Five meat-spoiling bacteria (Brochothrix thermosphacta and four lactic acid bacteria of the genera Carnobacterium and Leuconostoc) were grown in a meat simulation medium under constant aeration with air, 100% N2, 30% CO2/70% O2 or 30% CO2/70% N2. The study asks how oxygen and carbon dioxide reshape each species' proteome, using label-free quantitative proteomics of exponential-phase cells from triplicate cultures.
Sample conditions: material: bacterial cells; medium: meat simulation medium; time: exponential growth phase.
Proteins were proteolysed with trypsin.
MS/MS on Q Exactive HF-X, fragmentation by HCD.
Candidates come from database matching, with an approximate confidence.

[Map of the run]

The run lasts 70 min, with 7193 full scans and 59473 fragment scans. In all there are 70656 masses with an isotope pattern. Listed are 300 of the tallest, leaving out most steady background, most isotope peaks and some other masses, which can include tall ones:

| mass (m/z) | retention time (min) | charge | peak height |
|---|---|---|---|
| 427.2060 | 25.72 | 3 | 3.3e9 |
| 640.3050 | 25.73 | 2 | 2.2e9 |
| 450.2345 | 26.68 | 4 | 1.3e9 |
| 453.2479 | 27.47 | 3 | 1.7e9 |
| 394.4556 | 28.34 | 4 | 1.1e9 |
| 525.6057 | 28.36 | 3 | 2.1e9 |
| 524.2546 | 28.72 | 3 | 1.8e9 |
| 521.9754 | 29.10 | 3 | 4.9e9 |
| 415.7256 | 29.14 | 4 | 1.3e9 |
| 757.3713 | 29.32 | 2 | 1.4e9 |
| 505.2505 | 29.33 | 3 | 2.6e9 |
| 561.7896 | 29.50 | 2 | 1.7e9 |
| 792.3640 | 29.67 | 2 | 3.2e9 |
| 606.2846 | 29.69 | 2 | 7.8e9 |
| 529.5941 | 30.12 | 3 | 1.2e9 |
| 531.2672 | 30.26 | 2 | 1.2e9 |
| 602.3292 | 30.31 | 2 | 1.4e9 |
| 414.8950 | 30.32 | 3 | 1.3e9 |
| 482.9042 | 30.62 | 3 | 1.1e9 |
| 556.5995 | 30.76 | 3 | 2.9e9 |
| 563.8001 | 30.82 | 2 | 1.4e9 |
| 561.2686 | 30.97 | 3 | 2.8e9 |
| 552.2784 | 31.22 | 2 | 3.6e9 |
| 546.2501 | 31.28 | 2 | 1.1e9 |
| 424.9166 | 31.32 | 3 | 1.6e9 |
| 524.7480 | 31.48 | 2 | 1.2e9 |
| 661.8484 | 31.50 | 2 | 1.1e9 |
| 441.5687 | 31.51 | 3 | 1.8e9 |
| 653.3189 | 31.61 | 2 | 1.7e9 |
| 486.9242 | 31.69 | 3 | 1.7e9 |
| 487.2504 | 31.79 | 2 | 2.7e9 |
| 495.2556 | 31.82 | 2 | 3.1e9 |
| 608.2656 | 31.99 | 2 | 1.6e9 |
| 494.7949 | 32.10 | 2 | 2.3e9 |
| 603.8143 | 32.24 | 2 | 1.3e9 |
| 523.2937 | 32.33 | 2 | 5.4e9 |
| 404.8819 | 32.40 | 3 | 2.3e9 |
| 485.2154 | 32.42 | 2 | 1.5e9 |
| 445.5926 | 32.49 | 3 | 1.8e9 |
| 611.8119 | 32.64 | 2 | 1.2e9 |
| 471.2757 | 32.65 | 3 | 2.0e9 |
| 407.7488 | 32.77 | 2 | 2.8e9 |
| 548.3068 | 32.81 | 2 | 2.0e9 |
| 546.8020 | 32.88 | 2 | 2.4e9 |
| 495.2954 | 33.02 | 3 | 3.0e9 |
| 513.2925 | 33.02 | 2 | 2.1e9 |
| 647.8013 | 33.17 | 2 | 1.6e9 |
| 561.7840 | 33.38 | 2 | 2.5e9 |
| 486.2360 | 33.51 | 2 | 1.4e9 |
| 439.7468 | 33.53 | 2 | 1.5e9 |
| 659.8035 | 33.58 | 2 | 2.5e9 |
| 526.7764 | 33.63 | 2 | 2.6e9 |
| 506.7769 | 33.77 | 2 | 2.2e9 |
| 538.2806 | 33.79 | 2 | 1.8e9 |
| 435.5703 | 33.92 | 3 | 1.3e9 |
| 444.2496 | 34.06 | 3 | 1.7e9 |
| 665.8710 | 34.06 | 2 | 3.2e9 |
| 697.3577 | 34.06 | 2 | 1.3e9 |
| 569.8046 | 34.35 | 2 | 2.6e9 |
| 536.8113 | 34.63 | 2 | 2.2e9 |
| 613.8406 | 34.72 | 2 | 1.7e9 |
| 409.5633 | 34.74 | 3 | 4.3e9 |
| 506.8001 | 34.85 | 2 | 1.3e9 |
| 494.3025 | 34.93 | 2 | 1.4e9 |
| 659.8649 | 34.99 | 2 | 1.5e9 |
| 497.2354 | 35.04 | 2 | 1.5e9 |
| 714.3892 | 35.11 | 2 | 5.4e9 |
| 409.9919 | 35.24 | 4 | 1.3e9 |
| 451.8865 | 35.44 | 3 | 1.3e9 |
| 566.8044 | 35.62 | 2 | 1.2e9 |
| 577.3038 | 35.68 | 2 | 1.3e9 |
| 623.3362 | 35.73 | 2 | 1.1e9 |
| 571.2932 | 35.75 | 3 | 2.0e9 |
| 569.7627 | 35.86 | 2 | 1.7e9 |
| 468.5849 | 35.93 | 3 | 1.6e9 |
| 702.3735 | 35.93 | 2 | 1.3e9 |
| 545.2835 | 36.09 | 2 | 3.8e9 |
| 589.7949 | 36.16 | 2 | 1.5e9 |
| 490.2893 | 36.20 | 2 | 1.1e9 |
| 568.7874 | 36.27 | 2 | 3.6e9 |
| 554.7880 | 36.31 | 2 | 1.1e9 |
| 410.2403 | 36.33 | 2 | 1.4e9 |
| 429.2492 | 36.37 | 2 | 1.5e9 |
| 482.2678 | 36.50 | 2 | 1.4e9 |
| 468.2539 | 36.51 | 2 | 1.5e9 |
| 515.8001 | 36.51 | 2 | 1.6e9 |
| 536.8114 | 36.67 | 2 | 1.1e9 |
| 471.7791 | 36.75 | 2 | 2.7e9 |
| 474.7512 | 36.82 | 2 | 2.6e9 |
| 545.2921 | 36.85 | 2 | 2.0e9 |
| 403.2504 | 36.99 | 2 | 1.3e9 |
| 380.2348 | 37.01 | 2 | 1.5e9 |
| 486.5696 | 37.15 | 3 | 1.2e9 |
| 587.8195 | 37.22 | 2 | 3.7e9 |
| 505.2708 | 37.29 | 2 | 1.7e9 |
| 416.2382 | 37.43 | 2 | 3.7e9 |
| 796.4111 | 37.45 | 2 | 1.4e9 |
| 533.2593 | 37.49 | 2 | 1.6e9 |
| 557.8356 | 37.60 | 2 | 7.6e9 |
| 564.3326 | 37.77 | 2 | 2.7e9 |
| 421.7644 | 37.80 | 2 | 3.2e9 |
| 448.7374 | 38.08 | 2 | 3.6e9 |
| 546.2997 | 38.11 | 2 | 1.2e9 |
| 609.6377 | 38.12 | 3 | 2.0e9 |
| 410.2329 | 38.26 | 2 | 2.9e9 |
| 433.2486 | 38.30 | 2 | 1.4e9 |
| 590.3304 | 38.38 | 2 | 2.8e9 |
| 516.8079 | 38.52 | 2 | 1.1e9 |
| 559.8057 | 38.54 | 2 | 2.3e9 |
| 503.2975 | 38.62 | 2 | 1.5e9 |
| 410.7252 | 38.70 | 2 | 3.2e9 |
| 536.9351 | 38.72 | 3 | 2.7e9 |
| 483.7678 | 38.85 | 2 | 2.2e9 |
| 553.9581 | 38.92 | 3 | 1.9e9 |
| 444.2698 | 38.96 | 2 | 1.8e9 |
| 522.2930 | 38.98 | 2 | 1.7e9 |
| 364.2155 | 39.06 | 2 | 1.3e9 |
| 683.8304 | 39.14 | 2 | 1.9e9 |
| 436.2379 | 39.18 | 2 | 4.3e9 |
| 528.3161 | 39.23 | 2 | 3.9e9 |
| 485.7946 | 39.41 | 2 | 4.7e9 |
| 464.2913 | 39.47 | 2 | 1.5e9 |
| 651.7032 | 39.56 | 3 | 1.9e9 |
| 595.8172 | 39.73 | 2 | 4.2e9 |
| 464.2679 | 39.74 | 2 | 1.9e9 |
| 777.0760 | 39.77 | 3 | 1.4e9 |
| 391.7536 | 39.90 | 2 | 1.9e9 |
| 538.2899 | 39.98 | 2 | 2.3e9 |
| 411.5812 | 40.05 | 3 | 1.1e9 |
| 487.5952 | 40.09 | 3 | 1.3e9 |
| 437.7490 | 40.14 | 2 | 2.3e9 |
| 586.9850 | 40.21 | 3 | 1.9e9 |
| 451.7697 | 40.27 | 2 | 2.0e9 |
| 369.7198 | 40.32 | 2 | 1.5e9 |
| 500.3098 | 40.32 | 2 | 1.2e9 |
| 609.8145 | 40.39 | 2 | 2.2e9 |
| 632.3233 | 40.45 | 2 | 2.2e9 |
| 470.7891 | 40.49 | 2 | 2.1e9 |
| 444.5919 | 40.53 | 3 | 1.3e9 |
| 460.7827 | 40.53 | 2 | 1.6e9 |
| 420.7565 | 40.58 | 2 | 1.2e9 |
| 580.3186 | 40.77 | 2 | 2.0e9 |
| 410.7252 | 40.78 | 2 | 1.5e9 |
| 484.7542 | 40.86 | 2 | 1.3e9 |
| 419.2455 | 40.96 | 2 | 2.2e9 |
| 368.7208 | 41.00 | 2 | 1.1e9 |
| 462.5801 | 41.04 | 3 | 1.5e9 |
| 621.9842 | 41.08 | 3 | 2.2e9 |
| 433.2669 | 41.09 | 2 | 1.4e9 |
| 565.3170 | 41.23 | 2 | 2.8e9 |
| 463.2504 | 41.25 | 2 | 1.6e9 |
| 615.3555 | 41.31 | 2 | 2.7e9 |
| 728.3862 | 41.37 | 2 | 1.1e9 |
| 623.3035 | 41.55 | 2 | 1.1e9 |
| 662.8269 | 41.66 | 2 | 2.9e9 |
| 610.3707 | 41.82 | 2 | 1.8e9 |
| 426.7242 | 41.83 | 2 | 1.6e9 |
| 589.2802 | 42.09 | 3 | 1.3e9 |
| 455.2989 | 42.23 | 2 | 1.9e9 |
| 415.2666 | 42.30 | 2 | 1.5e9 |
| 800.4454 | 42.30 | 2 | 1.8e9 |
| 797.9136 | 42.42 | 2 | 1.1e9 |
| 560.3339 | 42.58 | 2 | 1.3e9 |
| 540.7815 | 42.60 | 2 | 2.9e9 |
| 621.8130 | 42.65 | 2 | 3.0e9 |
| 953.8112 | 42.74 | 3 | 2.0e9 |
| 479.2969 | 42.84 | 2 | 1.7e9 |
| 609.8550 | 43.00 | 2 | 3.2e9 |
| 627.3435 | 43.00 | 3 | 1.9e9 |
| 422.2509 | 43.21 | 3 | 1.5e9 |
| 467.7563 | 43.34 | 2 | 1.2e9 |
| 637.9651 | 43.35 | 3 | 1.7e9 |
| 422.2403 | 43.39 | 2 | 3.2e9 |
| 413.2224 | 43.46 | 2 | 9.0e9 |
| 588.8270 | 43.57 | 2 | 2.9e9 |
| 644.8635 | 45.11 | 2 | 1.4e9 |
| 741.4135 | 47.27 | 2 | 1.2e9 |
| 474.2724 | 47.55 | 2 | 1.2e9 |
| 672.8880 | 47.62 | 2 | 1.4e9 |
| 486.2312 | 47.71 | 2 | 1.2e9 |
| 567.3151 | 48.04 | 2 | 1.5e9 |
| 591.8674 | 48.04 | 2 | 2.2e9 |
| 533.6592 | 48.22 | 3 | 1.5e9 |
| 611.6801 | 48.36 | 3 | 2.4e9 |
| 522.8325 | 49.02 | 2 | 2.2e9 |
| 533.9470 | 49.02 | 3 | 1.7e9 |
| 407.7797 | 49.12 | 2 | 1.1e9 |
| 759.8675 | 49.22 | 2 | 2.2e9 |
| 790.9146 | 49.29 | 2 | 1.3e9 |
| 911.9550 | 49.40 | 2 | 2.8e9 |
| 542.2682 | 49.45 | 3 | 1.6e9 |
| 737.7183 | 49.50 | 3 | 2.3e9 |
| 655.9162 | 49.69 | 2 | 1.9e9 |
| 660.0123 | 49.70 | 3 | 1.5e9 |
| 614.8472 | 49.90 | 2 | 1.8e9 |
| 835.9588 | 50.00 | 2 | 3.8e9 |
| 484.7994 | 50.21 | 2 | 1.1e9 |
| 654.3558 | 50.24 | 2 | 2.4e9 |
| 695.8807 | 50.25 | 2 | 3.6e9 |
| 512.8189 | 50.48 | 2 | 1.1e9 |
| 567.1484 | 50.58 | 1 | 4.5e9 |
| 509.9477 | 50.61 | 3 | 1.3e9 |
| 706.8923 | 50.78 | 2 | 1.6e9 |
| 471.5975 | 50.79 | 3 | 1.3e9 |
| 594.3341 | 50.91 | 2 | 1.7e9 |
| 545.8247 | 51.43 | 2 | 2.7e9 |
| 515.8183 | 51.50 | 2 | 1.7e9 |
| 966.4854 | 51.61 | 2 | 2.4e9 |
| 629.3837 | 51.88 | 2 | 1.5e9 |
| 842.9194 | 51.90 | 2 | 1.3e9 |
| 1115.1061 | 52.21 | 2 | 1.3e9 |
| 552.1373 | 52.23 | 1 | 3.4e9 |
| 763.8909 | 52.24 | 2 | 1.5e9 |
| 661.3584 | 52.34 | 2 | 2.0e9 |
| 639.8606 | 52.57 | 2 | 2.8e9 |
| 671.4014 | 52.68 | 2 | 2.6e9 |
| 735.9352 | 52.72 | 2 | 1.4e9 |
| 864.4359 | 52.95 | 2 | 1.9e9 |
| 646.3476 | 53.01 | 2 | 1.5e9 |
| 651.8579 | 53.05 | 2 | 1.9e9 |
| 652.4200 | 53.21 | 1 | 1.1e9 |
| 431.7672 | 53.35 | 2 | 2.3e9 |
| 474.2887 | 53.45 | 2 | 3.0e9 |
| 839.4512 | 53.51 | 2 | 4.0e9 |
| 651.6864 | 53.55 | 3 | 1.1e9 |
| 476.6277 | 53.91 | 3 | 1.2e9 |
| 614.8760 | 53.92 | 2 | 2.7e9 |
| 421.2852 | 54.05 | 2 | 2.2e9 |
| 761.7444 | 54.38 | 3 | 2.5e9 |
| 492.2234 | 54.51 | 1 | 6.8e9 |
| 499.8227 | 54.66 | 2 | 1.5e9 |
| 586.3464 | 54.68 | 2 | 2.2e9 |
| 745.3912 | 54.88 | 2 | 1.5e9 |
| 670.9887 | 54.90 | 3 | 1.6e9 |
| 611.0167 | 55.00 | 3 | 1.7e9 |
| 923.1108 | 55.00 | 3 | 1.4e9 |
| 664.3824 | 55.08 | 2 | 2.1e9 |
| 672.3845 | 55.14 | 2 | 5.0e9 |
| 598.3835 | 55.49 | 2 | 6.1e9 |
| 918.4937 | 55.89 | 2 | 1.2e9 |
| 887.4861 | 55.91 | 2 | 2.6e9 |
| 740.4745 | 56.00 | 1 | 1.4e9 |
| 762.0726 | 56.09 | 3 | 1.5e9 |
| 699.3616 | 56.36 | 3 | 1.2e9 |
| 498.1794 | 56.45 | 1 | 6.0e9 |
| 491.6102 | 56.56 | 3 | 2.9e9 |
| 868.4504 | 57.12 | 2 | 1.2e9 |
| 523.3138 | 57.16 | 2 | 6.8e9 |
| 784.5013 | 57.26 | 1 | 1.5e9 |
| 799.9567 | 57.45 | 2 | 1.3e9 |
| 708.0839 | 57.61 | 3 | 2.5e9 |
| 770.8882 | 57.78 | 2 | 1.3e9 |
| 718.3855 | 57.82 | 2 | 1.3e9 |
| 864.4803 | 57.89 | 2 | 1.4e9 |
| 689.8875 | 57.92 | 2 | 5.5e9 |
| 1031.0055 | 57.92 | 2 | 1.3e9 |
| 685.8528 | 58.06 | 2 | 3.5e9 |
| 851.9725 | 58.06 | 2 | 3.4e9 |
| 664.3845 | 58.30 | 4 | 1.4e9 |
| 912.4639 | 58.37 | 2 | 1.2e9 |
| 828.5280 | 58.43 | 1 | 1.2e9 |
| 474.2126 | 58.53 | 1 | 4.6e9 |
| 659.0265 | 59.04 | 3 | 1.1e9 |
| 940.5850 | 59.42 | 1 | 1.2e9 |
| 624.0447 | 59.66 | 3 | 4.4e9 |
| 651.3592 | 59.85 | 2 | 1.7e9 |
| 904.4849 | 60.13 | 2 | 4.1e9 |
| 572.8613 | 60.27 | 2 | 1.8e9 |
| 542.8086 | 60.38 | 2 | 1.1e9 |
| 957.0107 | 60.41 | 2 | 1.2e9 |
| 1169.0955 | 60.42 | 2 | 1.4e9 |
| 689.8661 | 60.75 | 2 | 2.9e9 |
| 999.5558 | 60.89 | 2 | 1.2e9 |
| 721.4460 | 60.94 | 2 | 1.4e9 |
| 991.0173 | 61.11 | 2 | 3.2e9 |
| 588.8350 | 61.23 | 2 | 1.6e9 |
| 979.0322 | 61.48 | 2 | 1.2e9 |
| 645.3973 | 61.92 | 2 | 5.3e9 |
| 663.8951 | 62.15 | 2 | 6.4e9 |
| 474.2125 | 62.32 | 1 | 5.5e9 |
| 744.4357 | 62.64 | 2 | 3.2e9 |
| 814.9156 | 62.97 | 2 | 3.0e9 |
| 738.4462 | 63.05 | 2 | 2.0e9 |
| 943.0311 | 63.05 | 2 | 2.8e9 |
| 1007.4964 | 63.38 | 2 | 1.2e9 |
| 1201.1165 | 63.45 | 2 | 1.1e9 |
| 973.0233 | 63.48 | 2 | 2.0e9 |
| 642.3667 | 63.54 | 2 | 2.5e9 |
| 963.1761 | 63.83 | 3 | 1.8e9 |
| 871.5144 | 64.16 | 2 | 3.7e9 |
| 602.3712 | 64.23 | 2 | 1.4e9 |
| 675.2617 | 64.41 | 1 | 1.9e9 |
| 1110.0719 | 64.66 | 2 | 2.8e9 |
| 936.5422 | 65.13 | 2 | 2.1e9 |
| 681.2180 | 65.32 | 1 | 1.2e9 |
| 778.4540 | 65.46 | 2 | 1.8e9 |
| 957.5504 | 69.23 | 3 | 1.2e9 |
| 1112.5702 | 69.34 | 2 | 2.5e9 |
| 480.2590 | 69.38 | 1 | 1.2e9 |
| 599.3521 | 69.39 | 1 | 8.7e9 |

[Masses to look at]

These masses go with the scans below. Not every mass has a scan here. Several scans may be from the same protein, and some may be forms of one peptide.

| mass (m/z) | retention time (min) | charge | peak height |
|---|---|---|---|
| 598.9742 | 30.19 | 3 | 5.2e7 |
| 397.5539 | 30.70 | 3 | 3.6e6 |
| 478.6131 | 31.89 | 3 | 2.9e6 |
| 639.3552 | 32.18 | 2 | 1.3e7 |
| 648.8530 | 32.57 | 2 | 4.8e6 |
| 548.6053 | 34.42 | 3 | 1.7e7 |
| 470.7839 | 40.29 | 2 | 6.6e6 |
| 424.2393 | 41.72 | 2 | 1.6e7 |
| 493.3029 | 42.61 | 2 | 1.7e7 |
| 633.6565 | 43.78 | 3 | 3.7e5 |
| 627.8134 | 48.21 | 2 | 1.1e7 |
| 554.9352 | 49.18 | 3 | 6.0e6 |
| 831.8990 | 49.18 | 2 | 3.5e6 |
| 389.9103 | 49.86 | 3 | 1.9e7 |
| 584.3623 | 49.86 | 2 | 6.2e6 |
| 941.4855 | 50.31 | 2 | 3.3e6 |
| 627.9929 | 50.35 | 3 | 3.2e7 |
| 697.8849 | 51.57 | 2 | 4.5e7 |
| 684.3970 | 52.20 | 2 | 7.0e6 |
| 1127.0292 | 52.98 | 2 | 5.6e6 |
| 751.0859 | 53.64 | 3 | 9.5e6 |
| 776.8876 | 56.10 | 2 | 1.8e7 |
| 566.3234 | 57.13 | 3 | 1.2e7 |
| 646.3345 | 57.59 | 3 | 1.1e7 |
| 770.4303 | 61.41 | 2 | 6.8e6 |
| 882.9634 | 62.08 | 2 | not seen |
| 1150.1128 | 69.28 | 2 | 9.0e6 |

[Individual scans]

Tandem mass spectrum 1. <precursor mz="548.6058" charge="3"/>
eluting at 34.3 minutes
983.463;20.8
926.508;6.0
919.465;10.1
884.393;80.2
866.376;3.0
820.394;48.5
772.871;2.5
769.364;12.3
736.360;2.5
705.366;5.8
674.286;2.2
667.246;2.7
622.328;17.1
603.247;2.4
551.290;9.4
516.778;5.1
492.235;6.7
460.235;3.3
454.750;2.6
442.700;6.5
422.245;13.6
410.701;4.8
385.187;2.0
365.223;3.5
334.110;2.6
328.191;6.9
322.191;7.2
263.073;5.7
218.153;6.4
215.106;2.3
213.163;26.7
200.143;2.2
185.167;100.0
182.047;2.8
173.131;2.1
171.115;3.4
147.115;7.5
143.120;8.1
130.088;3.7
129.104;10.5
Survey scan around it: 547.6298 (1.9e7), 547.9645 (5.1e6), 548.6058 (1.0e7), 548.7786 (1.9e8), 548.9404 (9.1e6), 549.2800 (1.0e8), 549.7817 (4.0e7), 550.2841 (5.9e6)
Peptide: VTEDSFTKPEAEYK
ID confidence: 60%
Protein: Lipase (CKN69_10280, A0A7Z8G3K0), if the peptide is right
Peak identities:
130.088	y1-NH3+
147.115	y1+
173.131	a2+
492.235	y4-H2O+
736.360	y6+
772.871	y13++

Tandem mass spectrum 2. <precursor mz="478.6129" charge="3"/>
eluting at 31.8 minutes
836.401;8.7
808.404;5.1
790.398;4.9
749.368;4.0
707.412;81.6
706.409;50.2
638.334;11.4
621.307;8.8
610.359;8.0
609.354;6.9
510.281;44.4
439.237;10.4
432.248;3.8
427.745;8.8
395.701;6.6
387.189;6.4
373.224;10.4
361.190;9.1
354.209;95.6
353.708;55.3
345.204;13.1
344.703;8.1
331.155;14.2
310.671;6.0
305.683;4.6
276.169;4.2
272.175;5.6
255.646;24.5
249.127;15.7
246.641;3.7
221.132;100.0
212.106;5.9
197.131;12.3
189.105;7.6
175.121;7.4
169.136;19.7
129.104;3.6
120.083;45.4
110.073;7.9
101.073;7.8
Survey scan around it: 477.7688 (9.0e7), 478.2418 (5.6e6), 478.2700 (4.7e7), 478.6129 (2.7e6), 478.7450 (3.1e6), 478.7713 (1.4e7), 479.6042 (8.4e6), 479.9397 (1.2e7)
Peptide: QIVHPDLNNVRK via the M+1 peak
ID confidence: 45%
Protein: DNA translocase FtsK (CKN69_01815, A0A7Z8D0D3), if the peptide is right
Peak identities:
101.073	a1+
110.073	immonium H

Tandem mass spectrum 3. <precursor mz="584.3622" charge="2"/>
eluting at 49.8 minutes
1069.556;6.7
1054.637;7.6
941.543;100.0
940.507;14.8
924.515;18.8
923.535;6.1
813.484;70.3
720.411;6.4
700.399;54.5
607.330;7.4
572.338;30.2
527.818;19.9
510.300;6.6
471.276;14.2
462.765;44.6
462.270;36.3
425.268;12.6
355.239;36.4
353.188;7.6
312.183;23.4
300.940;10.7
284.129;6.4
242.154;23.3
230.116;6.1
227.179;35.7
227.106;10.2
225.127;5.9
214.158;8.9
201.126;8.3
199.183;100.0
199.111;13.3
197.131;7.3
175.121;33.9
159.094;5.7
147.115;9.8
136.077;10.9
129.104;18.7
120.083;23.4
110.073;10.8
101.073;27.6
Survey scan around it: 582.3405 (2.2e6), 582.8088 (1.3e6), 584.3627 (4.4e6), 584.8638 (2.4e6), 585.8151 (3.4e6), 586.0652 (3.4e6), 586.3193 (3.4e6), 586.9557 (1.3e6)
Peptide: IIQLQFLHR
ID confidence: 99%
Protein: DNA translocase FtsK (CKN69_01815, A0A7Z8D0D3)
Peak identities:
101.073	immonium Q
110.073	immonium H
120.083	immonium F
175.121	y1+
199.183	a2+
214.158	IQ-CO internal
227.179	b2+
242.154	IQ internal
312.183	y2+
355.239	b3+
425.268	y3+
462.765	y7-NH3++
471.276	y7++
527.818	y8++
572.338	y4+
700.399	y5+
813.484	y6+
924.515	y7-NH3+
941.543	y7+
1054.637	y8+

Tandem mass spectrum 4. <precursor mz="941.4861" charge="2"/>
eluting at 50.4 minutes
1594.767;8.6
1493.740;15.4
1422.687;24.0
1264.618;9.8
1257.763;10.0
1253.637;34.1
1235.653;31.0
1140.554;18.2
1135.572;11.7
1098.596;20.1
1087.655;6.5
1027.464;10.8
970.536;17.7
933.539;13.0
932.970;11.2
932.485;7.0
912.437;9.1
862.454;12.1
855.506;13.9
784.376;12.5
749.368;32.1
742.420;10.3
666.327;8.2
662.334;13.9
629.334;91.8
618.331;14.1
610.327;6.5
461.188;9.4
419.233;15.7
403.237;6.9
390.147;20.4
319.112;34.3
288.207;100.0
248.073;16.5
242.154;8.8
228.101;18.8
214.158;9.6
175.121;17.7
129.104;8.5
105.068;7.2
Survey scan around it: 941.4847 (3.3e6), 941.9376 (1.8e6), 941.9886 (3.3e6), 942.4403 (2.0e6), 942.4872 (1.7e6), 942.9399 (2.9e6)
Peptide: LSMSEVHQDLIPEDIR
ID confidence: 99%
Protein: DNA translocase FtsK (CKN69_01815, A0A7Z8D0D3)
Peak identities:
175.121	y1+
288.207	y2+
403.237	y3+
618.331	y10++
629.334	y5+
742.420	y6+
784.376	b7+
855.506	y7+
912.437	b8+
932.485	parent-H2O++
932.970	parent-NH3++
970.536	y8+
1027.464	b9+
1098.596	y9+
1140.554	b10+
1235.653	y10+
1253.637	b11+
1594.767	b14+
Probable co-eluting peptide: SC(cam)AAAGTEC(cam)LISGWGNTK [z=2] - b2+ 248.073, b3+ 319.112, b4+ 390.147, y4+ 419.233, b5+ 461.188, y6+ 662.334, y7+ 749.368, y8+ 862.454, y10+ 1135.572, y11+ 1264.618, y13+ 1422.687

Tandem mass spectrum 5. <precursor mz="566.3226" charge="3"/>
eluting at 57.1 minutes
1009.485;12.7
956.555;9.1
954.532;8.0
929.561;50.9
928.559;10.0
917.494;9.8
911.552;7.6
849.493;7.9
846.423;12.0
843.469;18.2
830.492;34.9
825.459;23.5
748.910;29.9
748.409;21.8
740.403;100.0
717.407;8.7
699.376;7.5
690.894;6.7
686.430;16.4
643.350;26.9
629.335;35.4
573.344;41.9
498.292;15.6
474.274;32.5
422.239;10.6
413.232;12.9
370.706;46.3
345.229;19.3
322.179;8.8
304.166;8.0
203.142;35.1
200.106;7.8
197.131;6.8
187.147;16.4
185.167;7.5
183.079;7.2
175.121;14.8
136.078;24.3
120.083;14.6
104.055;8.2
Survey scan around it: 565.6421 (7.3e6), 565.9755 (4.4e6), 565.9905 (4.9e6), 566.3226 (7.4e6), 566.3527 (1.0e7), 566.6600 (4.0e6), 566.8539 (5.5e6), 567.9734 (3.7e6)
Peptide: RIPMMITLPPLEER via the M+1 peak
ID confidence: 99%
Protein: DNA translocase FtsK (CKN69_01815, A0A7Z8D0D3)
Peak identities:
104.055	immonium M
175.121	y1+
304.166	y2+
322.179	y5++
370.706	y6++
413.232	b7-H2O++
422.239	b7++
498.292	b4+
629.335	b5+
643.350	y5+
740.403	y6+
825.459	b7-H2O+
843.469	b7+
928.559	a8+
929.561	a8+ 13C
954.532	y8+
956.555	b8+

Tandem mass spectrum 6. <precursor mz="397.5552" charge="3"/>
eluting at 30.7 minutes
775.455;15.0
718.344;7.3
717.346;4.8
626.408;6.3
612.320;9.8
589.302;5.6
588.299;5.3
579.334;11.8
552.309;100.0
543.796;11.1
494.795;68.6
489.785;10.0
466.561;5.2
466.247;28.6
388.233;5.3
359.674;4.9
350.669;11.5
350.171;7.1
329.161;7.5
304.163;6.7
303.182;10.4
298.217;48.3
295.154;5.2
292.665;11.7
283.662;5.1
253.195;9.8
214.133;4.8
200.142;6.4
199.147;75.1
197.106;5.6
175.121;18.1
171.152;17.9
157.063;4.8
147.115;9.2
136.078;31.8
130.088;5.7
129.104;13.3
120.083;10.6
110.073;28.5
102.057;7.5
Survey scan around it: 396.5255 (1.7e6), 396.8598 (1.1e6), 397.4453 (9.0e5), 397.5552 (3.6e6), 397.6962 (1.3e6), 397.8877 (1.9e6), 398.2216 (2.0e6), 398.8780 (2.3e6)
Peptide: SN(deam)GRPVLYQR
ID confidence: 99%
Protein: DNA translocase FtsK (CKN69_01815, A0A7Z8D0D3)
Peak identities:
136.078	immonium Y
175.121	y1+
214.133	GR internal
303.182	y2+
329.161	N(deam)GR internal
388.233	y6++
466.247	y3+
494.795	y8++
543.796	y9-NH3++
552.309	y9++
579.334	y4+
612.320	b6+
775.455	y6+

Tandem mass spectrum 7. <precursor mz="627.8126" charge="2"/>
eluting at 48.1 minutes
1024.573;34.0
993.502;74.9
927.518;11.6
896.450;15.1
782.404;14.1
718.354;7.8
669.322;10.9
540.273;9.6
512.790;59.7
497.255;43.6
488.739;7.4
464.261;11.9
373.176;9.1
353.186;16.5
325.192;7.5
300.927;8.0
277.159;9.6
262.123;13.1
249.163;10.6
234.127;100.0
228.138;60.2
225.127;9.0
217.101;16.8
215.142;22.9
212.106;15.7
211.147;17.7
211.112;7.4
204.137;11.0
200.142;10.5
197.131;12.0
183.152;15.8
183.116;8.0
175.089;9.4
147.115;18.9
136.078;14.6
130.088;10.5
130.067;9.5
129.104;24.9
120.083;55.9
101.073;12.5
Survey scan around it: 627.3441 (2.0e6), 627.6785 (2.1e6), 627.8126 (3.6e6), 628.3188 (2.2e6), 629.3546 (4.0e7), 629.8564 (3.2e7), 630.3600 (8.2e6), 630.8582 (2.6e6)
Peptide: NFPNLEEYTK
ID confidence: 99%
Protein: DNA translocase FtsK (CKN69_01815, A0A7Z8D0D3)
Peak identities:
120.083	immonium F
129.104	y1-H2O+
130.088	y1-NH3+
136.078	immonium Y
147.115	y1+
200.142	NL-CO internal
212.106	PN internal
228.138	NL internal
234.127	a2+
262.123	b2+
325.192	PNL internal
488.739	y8-NH3++
497.255	y8++
540.273	y4+
669.322	y5+
782.404	y6+
896.450	y7+
993.502	y8+

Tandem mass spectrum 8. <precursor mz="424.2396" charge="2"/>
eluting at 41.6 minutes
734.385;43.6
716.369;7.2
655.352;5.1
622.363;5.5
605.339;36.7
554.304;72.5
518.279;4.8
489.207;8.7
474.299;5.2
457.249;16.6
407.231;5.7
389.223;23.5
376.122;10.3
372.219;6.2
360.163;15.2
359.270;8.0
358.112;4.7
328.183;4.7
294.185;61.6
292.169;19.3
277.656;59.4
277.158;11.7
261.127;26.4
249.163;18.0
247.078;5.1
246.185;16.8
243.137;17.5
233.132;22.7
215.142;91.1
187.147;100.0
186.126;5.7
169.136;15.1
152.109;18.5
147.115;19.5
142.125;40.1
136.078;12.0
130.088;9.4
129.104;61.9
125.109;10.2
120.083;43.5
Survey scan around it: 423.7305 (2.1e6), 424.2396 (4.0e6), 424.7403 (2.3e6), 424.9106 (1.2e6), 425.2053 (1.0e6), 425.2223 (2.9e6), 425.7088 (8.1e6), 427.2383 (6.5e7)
Peptide: IEMDIVK
ID confidence: 99%
Protein: DNA translocase FtsK (CKN69_01815, A0A7Z8D0D3)
Peak identities:
129.104	y1-H2O+
130.088	y1-NH3+
147.115	y1+
215.142	a2+
243.137	b2+
246.185	y2+
358.112	EMD-H2O internal
359.270	y3+
360.163	MDI internal
376.122	EMD internal
474.299	y4+
489.207	b4+
605.339	y5+
716.369	y6-H2O+
734.385	y6+

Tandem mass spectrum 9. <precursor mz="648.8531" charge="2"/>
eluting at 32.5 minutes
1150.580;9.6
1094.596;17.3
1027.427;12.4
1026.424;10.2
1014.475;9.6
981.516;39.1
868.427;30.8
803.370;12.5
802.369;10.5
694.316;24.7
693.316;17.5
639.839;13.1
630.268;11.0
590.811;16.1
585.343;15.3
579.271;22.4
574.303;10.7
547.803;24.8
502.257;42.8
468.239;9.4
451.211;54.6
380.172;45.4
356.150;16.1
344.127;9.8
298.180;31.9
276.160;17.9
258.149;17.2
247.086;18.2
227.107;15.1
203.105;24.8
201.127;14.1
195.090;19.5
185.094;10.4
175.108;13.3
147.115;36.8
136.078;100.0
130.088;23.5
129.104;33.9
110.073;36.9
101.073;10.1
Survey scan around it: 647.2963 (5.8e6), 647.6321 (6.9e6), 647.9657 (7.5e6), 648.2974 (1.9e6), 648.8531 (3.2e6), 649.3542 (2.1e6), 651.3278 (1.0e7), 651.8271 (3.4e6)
Peptide: TTILADRESYK
ID confidence: 90%
Protein: DNA translocase FtsK (CKN69_01815, A0A7Z8D0D3)
Peak identities:
129.104	y1-H2O+
130.088	y1-NH3+
136.078	immonium Y
147.115	y1+
175.108	a2+
185.094	b2-H2O+
203.105	b2+
298.180	b3-H2O+
547.803	y9++
868.427	y7+
981.516	y8+
1094.596	y9+
1150.580	b10+

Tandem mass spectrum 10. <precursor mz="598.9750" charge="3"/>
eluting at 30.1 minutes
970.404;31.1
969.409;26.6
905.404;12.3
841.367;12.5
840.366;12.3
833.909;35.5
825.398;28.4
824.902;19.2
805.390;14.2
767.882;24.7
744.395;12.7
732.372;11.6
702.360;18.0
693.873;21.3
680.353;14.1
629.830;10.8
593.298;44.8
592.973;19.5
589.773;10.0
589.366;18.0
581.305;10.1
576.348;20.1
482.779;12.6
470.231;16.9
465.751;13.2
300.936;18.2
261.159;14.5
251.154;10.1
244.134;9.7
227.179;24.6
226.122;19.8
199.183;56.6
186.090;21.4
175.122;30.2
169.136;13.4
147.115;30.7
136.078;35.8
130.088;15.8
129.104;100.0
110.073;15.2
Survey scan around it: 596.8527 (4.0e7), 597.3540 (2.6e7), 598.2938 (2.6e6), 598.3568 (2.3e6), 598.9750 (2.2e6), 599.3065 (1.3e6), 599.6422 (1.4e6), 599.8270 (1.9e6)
Peptide: KGSYTGAAEDRPGLMNK
ID confidence: 90%
Protein: DNA translocase FtsK (CKN69_01815, A0A7Z8D0D3)
Peak identities:
129.104	y1-H2O+
130.088	y1-NH3+
136.078	immonium Y
147.115	y1+
244.134	y2-NH3+
261.159	y2+
465.751	y8++
592.973	parent-H2O+++
593.298	parent-NH3+++
680.353	y13++
702.360	b14++
767.882	b15++
805.390	y15++
824.902	b16++
825.398	y16-NH3++
833.909	y16++

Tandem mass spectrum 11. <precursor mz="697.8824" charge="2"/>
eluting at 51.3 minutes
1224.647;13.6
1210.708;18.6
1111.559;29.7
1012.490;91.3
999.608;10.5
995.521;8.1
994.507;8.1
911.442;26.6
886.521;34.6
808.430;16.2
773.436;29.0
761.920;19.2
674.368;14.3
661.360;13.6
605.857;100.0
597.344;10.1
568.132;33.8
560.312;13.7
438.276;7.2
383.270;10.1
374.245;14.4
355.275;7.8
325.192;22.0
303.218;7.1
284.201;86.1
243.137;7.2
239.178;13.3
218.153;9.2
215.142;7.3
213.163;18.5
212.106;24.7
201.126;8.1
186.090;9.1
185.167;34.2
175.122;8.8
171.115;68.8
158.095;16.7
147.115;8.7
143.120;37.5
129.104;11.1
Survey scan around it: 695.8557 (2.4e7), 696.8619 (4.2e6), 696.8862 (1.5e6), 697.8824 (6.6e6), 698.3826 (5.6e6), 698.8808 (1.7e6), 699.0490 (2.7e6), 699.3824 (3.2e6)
Peptide: AVLVTCFTGEGVAK
ID confidence: 99%
Protein: DNA translocase FtsK (CKN69_01815, A0A7Z8D0D3)
Peak identities:
129.104	y1-H2O+
143.120	a2+
147.115	y1+
171.115	b2+
185.167	VL-CO internal
201.126	y2-NH3+
213.163	VL internal
218.153	y2+
284.201	b3+
355.275	a4+
374.245	y4+
383.270	b4+
560.312	y6+
661.360	y7+
808.430	y8+
911.442	y9+
1012.490	y10+
1111.559	y11+
1224.647	y12+

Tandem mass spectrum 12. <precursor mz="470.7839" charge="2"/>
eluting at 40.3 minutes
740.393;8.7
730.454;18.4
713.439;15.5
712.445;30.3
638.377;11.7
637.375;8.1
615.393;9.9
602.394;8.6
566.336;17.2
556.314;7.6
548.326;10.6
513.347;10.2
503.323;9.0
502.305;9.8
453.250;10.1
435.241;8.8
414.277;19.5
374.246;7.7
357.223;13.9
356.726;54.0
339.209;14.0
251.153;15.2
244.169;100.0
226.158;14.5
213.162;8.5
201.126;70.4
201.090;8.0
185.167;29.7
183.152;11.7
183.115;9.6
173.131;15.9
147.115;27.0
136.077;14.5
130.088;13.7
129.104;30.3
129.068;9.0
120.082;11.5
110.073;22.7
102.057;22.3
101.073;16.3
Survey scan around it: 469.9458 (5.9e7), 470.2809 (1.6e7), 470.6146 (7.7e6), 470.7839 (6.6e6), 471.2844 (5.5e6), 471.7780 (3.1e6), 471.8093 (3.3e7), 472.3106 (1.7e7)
Peptide: DLPLQVQK
ID confidence: 99%
Protein: DNA translocase FtsK (CKN69_01815, A0A7Z8D0D3)
Peak identities:
101.073	immonium Q
129.104	y1-H2O+
130.088	y1-NH3+
147.115	y1+
201.126	a2+
339.209	PLQ internal
356.726	y6++
374.246	y3+
502.305	y4+
615.393	y5+
712.445	y6+
Probable co-eluting peptide: IHTTLAEQVGIPK [z=3] - y2+ 244.169, b2+ 251.153, y4+ 414.277, b4+ 453.250, y5+ 513.347, b5+ 566.336, b6+ 637.375

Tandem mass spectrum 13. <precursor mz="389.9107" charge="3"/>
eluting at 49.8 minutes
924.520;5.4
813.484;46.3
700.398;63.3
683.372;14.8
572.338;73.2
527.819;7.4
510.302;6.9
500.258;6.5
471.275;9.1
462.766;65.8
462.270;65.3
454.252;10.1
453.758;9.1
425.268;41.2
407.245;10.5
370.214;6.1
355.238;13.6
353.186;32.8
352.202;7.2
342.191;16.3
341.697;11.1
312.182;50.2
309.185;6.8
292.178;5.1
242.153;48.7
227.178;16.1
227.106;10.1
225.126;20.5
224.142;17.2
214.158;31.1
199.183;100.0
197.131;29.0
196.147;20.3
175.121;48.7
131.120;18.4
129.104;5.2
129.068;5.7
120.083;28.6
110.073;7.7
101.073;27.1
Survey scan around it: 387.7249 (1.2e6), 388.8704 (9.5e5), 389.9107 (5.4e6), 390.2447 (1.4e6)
Same neutral mass as scan 3, in a different charge state and at about the same time. Shared peaks include scan 3's y1+, y2+, y3+, y4+, y5+, y6+, y7++ and y8++.
Peptide: IIQLQFLHR
ID confidence: 99%
Protein: DNA translocase FtsK (CKN69_01815, A0A7Z8D0D3)
Peak identities:
101.073	immonium Q
110.073	immonium H
120.083	immonium F
175.121	y1+
199.183	a2+
214.158	IQ-CO internal
227.178	b2+
242.153	IQ internal
312.182	y2+
342.191	y5-NH3++
355.238	b3+
370.214	QLQ internal
407.245	y6++
425.268	y3+
462.766	y7-NH3++
471.275	y7++
527.819	y8++
572.338	y4+
683.372	y5-NH3+
700.398	y5+
813.484	y6+
924.520	y7-NH3+

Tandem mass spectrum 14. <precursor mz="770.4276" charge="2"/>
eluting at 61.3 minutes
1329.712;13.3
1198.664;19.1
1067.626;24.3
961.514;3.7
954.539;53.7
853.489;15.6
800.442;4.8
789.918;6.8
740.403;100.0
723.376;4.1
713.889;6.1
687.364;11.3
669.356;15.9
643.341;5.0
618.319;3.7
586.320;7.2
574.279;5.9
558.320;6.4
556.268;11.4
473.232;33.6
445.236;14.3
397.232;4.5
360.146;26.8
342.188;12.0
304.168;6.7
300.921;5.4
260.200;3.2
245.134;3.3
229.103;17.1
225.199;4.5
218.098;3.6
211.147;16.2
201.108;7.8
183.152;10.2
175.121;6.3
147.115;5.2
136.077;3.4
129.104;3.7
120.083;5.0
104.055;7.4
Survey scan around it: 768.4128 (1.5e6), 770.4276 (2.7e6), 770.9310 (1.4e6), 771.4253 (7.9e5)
Peptide: IPMMITLPPLEER
ID confidence: 99%
Protein: DNA translocase FtsK (CKN69_01815, A0A7Z8D0D3)
Peak identities:
104.055	immonium M
175.121	y1+
183.152	a2+
201.108	PM-CO internal
211.147	b2+
229.103	PM internal
245.134	MI internal
304.168	y2+
342.188	b3+
360.146	PMM internal
445.236	a4+
473.232	b4+
558.320	a5+
574.279	PMMIT internal
586.320	b5+
643.341	y5+
669.356	b6-H2O+
687.364	b6+
713.889	y12++
723.376	y6-NH3+
740.403	y6+
800.442	b7+
853.489	y7+
954.539	y8+
1067.626	y9+
1198.664	y10+
1329.712	y11+

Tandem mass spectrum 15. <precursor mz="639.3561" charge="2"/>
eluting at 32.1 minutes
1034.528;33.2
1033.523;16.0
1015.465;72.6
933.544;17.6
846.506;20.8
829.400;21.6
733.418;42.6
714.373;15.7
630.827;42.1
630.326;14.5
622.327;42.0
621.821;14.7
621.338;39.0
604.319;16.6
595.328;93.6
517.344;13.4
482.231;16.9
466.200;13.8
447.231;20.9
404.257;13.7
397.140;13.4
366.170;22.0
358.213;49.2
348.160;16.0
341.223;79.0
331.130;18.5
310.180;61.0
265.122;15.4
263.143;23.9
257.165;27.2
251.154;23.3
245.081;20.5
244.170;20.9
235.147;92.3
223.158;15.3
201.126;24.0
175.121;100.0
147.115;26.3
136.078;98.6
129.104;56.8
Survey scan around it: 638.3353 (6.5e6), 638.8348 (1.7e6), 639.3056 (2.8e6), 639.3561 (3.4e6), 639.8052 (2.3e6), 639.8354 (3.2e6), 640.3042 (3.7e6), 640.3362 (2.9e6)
Peptide: unknown

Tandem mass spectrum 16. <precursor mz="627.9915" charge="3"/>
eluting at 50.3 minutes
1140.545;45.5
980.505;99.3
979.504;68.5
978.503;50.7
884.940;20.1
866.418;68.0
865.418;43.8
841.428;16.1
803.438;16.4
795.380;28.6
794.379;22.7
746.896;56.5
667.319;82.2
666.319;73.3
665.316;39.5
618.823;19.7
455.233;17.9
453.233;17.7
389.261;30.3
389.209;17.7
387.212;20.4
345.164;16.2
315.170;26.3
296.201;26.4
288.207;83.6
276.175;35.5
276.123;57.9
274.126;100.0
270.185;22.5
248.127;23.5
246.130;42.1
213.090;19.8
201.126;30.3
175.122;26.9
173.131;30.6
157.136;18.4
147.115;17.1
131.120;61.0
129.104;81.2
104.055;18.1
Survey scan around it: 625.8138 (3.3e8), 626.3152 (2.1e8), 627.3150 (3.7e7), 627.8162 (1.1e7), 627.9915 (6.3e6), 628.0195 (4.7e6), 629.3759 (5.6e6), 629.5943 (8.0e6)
The same neutral mass as scan 4, in a different charge state and at about the same time. Shared peaks include scan 4's b10+, y1+ and y2+.
Peptide: LSMSEVHQDLIPEDIR
ID confidence: 90%
Protein: DNA translocase FtsK (CKN69_01815, A0A7Z8D0D3)
Peak identities:
104.055	immonium M
173.131	a2+
175.122	y1+
201.126	b2+
288.207	y2+
315.170	y5++
841.428	y14++
884.940	y15++
1140.545	b10+

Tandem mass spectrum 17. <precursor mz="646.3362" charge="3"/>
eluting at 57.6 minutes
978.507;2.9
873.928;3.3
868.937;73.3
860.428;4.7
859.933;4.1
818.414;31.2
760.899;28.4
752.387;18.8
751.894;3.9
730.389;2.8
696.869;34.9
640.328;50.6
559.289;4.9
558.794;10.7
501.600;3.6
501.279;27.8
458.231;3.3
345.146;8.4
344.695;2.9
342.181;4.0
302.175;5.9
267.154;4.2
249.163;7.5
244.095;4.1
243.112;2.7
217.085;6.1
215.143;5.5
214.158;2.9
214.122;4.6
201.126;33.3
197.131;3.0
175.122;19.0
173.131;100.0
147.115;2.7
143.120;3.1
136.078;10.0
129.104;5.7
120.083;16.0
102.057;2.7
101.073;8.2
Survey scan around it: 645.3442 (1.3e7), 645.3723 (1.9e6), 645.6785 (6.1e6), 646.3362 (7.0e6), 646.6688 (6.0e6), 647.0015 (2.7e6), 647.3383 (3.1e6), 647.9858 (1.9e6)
Peptide: SLTDQLYDLAEERLDR
ID confidence: 99%
Protein: DNA translocase FtsK (CKN69_01815, A0A7Z8D0D3)
Peak identities:
101.073	immonium Q
102.057	immonium E
136.078	immonium Y
173.131	a2+
175.122	y1+
197.131	LT-H2O internal
201.126	b2+
215.143	LT internal
217.085	TD internal
244.095	DQ internal
302.175	b3+
344.695	y5++
345.146	TDQ internal
458.231	LTDQ internal
501.279	y8++
558.794	y9++
640.328	y10++
696.869	y11++
751.894	y12-H2O++
752.387	y12-NH3++
760.899	y12++
818.414	y13++
859.933	y14-H2O++
860.428	y14-NH3++
868.937	y14++

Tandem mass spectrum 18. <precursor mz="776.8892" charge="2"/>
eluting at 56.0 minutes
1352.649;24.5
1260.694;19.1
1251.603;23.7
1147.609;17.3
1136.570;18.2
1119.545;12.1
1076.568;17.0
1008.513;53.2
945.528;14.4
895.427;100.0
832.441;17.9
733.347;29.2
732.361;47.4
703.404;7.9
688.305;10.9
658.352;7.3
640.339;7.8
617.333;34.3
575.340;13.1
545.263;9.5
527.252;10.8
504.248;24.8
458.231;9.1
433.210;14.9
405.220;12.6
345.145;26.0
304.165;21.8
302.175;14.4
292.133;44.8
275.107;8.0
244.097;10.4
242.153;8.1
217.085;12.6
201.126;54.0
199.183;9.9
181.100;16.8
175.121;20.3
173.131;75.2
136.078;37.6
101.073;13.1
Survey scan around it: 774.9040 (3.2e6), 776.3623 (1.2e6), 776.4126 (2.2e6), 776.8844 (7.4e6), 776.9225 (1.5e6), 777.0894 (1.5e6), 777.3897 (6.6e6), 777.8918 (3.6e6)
Against scan 17, this peptide measures about 384.22 Da lighter. Recurring here: scan 17's b2+, b3+ and y1+.
Peptide: SLTDQLYDLAEER
ID confidence: 99%
Protein: DNA translocase FtsK (CKN69_01815, A0A7Z8D0D3)
Peak identities:
101.073	immonium Q
136.078	immonium Y
173.131	a2+
175.121	y1+
201.126	b2+
217.085	TD internal
242.153	QL internal
244.097	DQ internal
302.175	b3+
304.165	y2+
345.145	TDQ internal
433.210	y3+
458.231	LTDQ internal
504.248	y4+
527.252	b5-H2O+
545.263	b5+
617.333	y5+
640.339	b6-H2O+
658.352	b6+
732.361	y6+
895.427	y7+
1008.513	y8+
1119.545	y9-NH3+
1136.570	y9+
1251.603	y10+
1352.649	y11+
Probable co-eluting peptide: YQLAMIEQPFGVR [z=2] - b2+ 292.133, b3+ 405.220, y5+ 575.340, y7+ 832.441, y8+ 945.528, y9+ 1076.568, y10+ 1147.609, y11+ 1260.694

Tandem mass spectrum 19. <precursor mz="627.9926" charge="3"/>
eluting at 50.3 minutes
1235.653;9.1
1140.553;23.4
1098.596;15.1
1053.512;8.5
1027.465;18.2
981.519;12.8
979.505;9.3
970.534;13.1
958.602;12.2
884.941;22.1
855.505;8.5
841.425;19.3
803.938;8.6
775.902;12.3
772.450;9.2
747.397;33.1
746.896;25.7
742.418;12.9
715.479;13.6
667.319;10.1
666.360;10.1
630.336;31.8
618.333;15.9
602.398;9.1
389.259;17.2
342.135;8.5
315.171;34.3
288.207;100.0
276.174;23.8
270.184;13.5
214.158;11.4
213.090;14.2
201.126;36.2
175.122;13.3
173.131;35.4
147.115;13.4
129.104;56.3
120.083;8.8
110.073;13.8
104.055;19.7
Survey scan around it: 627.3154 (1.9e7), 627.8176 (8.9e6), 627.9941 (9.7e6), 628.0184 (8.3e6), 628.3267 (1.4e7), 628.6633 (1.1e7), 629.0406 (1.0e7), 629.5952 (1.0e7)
Same neutral mass as scan 4, in a different charge state and at about the same time. Recurring here: scan 4's y1+, y2+, y6+, y7+, y8+, y9+, y10+ and y10++.
Peptide: LSMSEVHQDLIPEDIR
ID confidence: 99%
Protein: DNA translocase FtsK (CKN69_01815, A0A7Z8D0D3)
Peak identities:
104.055	immonium M
110.073	immonium H
173.131	a2+
175.122	y1+
201.126	b2+
288.207	y2+
315.171	y5++
342.135	PED internal
618.333	y10++
742.418	y6+
775.902	y13++
841.425	y14++
855.505	y7+
884.941	y15++
970.534	y8+
1027.465	b9+
1098.596	y9+
1140.553	b10+
1235.653	y10+

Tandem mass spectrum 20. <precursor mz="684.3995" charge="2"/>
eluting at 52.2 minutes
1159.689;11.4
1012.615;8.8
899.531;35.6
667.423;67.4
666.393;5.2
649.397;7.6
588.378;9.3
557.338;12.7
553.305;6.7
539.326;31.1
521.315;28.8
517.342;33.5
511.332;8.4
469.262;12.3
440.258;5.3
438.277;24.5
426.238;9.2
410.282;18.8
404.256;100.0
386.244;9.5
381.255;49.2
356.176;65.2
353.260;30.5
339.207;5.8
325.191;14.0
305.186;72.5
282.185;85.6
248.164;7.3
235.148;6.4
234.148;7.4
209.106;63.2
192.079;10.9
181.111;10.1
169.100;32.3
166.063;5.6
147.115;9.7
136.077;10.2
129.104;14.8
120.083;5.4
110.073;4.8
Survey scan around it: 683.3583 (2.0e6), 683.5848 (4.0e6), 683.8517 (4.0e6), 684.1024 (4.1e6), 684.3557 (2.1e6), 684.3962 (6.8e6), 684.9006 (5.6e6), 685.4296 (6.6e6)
Peptide: AHFIPINDLLSK
ID confidence: 90%
Protein: Lipase (CKN69_10280, A0A7Z8G3K0)
Peak identities:
110.073	immonium H
120.083	immonium F
129.104	y1-H2O+
147.115	y1+
181.111	a2+
209.106	b2+
234.148	y2+
325.191	PIN internal
356.176	b3+
438.277	IPIN internal
469.262	b4+
553.305	PINDL internal
557.338	y5-H2O+
666.393	PINDLL internal
899.531	y8+
1012.615	y9+
1159.689	y10+

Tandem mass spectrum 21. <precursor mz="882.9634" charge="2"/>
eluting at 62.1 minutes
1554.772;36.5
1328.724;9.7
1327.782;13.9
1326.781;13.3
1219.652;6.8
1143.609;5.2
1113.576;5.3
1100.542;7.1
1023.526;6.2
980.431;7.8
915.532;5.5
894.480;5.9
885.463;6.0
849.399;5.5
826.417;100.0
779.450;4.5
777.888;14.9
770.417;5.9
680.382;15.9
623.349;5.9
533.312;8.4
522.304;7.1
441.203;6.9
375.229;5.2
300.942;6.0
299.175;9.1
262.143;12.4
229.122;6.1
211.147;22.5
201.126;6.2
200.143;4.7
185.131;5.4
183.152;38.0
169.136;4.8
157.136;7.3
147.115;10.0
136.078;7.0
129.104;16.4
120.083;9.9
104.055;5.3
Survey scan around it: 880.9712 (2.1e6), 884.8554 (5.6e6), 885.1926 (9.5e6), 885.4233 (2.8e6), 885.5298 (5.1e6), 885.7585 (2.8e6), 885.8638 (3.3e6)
Peptide: LPPEGQEMLFTFIDK
ID confidence: 99%
Protein: DNA translocase FtsK (CKN69_01815, A0A7Z8D0D3)
Peak identities:
104.055	immonium M
120.083	immonium F
129.104	y1-H2O+
147.115	y1+
183.152	a2+
201.126	ID-CO internal
211.147	b2+
229.122	ID internal
262.143	y2+
375.229	y3+
522.304	y4+
623.349	y5+
770.417	y6+
777.888	y13++
826.417	y14++
1554.772	y13+

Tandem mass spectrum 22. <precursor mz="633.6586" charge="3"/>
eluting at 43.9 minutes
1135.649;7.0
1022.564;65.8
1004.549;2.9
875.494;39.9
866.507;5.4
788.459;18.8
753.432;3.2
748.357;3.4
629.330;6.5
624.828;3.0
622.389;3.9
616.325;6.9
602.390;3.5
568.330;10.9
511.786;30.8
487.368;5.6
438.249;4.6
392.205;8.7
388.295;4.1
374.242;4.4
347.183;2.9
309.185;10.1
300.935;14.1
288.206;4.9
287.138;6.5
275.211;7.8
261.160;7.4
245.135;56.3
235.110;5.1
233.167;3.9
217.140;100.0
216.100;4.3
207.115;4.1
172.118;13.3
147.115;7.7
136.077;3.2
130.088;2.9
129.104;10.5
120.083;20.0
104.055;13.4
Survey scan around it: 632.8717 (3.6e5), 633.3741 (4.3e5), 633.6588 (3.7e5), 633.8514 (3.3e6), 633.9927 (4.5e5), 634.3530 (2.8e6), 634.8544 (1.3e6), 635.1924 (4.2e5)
Peptide: none found

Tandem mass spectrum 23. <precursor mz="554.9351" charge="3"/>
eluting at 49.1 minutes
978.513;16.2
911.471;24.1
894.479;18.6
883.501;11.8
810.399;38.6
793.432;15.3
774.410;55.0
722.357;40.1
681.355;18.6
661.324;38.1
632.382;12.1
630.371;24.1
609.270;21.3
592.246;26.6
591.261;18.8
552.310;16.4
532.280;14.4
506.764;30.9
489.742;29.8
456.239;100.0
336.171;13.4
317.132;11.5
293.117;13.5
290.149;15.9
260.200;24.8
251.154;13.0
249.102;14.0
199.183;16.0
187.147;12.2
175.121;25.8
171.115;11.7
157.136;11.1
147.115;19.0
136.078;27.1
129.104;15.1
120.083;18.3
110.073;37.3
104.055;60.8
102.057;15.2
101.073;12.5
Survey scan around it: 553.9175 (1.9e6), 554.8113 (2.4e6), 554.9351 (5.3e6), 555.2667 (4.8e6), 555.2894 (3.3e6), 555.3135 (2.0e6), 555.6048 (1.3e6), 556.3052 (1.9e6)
Peptide: QHIDDLMEEYEIK
ID confidence: 99%
Protein: DNA translocase FtsK (CKN69_01815, A0A7Z8D0D3)
Peak identities:
101.073	a1+
102.057	immonium E
104.055	immonium M
110.073	immonium H
129.104	y1-H2O+
136.078	immonium Y
147.115	y1+
249.102	b2-NH3+
260.200	y2+
552.310	y4+
591.261	b5-H2O+
592.246	b5-NH3+
609.270	b5+
681.355	y5+
722.357	b6+
810.399	y6+

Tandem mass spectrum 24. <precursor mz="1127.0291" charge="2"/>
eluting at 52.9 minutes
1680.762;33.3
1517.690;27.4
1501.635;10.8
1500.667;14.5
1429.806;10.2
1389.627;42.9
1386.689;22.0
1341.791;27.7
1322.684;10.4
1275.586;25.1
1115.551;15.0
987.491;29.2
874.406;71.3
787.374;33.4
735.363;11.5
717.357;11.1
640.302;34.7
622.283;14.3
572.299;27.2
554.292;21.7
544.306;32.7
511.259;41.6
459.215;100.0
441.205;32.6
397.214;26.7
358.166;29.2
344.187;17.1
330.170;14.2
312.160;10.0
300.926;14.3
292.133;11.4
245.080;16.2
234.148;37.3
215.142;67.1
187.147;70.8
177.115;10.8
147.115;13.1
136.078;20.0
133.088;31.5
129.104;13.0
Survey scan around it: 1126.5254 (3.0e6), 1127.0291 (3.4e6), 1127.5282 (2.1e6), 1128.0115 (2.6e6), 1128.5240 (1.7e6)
Peptide: TLEDIYQNC(cam)QLSFENYSK via the M+1 peak
ID confidence: 99%
Protein: DNA translocase FtsK (CKN69_01815, A0A7Z8D0D3)
Peak identities:
129.104	y1-H2O+
136.078	immonium Y
147.115	y1+
187.147	a2+
215.142	b2+
234.148	y2+
245.080	ED internal
292.133	YQ internal
344.187	b3+
358.166	LED internal
397.214	y3+
441.205	b4-H2O+
459.215	b4+
511.259	y4+
544.306	a5+
554.292	b5-H2O+
572.299	b5+
640.302	y5+
717.357	b6-H2O+
735.363	b6+
787.374	y6+
874.406	y7+
987.491	y8+
1115.551	y9+
1275.586	y10+
1389.627	y11+
1500.667	y12-NH3+
1517.690	y12+
1680.762	y13+

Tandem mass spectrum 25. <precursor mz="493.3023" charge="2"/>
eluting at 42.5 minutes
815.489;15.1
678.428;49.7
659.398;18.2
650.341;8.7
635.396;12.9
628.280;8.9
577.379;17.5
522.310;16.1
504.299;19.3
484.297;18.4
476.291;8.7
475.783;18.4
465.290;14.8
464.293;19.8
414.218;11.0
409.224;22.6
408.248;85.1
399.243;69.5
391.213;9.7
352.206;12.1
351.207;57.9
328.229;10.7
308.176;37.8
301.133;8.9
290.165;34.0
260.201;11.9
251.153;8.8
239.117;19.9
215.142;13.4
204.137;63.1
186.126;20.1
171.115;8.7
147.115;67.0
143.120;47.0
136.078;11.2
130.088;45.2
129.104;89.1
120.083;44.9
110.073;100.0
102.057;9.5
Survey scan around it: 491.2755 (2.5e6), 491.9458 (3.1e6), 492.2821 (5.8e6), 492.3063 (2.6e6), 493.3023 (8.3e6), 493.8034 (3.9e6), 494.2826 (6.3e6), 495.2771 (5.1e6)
Peptide: GLHTIIFGK
ID confidence: 99%
Protein: DNA translocase FtsK (CKN69_01815, A0A7Z8D0D3)
Peak identities:
110.073	immonium H
120.083	immonium F
129.104	y1-H2O+
130.088	y1-NH3+
143.120	a2+
147.115	y1+
171.115	b2+
186.126	y2-H2O+
204.137	y2+
215.142	TI internal
239.117	HT internal
251.153	LH internal
290.165	b3-H2O+
308.176	b3+
328.229	TII internal
351.207	y3+
391.213	b4-H2O+
399.243	y7-H2O++
408.248	y7++
409.224	b4+
464.293	y4+
465.290	LHTI internal
484.297	parent-H2O++
504.299	b5-H2O+
522.310	b5+
577.379	y5+
635.396	b6+
678.428	y6+
815.489	y7+

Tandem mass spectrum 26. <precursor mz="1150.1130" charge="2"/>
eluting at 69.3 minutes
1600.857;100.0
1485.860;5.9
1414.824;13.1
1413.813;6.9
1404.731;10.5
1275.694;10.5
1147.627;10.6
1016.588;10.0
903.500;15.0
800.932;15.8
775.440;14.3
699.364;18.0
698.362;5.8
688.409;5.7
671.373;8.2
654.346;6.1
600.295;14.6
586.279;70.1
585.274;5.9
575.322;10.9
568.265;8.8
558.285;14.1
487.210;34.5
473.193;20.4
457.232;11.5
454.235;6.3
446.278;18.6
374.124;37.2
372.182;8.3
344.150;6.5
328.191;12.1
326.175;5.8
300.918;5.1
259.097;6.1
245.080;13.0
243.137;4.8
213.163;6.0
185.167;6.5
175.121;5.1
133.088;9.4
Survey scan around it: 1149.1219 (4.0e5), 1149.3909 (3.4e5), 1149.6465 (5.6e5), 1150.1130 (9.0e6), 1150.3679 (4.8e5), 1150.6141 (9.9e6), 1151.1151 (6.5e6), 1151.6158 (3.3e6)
Peptide: IVDEEIPVEQMIQSLEGTIR
ID confidence: 99%
Protein: DNA translocase FtsK (CKN69_01815, A0A7Z8D0D3)
Peak identities:
175.121	y1+
185.167	a2+
213.163	b2+
243.137	EI internal
245.080	DE internal
259.097	EE internal
326.175	PVE internal
328.191	b3+
344.150	VDE internal
372.182	EEI internal
374.124	DEE internal
446.278	y4+
454.235	PVEQ internal
457.232	b4+
473.193	VDEE internal
487.210	DEEI internal
558.285	a5+
568.265	b5-H2O+
575.322	y5+
585.274	PVEQM internal
586.279	b5+
671.373	a6+
688.409	y6+
698.362	PVEQMI internal
699.364	b6+
775.440	y7+
800.932	y14++
903.500	y8+
1016.588	y9+
1147.627	y10+
1275.694	y11+
1404.731	y12+
1600.857	y14+

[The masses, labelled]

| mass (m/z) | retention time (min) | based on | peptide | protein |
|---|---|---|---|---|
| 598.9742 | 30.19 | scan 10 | KGSYTGAAEDRPGLMNK | DNA translocase FtsK (A0A7Z8D0D3) |
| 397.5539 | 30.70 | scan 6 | SN(deam)GRPVLYQR | DNA translocase FtsK (A0A7Z8D0D3) |
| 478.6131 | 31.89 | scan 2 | QIVHPDLNNVRK via the M+1 peak (only a guess) | DNA translocase FtsK (A0A7Z8D0D3), if the peptide is right |
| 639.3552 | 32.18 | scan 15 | unlabelled | - |
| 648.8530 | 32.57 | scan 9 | TTILADRESYK | DNA translocase FtsK (A0A7Z8D0D3) |
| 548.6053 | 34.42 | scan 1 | VTEDSFTKPEAEYK (uncertain) | Lipase (A0A7Z8G3K0), if the peptide is right |
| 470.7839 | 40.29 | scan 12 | DLPLQVQK | DNA translocase FtsK (A0A7Z8D0D3) |
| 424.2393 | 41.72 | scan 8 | IEMDIVK | DNA translocase FtsK (A0A7Z8D0D3) |
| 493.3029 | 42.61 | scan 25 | GLHTIIFGK | DNA translocase FtsK (A0A7Z8D0D3) |
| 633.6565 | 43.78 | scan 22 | unlabelled | - |
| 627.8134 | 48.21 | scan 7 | NFPNLEEYTK | DNA translocase FtsK (A0A7Z8D0D3) |
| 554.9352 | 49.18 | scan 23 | QHIDDLMEEYEIK | DNA translocase FtsK (A0A7Z8D0D3) |
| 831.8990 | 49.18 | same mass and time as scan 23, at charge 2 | QHIDDLMEEYEIK | DNA translocase FtsK (A0A7Z8D0D3) |
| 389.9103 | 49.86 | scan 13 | IIQLQFLHR | DNA translocase FtsK (A0A7Z8D0D3) |
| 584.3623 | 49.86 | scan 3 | IIQLQFLHR | DNA translocase FtsK (A0A7Z8D0D3) |
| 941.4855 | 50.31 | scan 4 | LSMSEVHQDLIPEDIR | DNA translocase FtsK (A0A7Z8D0D3) |
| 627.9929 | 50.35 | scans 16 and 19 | LSMSEVHQDLIPEDIR | DNA translocase FtsK (A0A7Z8D0D3) |
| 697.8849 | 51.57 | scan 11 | AVLVTCFTGEGVAK | DNA translocase FtsK (A0A7Z8D0D3) |
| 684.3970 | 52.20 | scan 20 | AHFIPINDLLSK | Lipase (A0A7Z8G3K0) |
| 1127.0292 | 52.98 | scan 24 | TLEDIYQNC(cam)QLSFENYSK via the M+1 peak | DNA translocase FtsK (A0A7Z8D0D3) |
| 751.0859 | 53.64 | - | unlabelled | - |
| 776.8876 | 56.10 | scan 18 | SLTDQLYDLAEER | DNA translocase FtsK (A0A7Z8D0D3) |
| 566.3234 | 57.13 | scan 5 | RIPMMITLPPLEER via the M+1 peak | DNA translocase FtsK (A0A7Z8D0D3) |
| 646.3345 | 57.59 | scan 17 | SLTDQLYDLAEERLDR | DNA translocase FtsK (A0A7Z8D0D3) |
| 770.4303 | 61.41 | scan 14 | IPMMITLPPLEER | DNA translocase FtsK (A0A7Z8D0D3) |
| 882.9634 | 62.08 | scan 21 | LPPEGQEMLFTFIDK | DNA translocase FtsK (A0A7Z8D0D3) |
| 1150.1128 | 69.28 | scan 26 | IVDEEIPVEQMIQSLEGTIR | DNA translocase FtsK (A0A7Z8D0D3) |

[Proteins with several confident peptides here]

- Scans 3, 4, 5, 6, 7, 8, 9, 10, 11, 12, 13, 14, 16, 17, 18, 19, 21, 23, 24, 25 and 26: 18 peptides of DNA translocase FtsK (CKN69_01815, A0A7Z8D0D3). These scans cover residues 51-60, 102-110, 162-178, 192-206, 243-256, 331-338, 417-448, 584-594, 644-661, 673-686, 703-711, 716-728, 761-780, 834-843 and 847-853 of its 890 residues. Scan 2 may belong here too.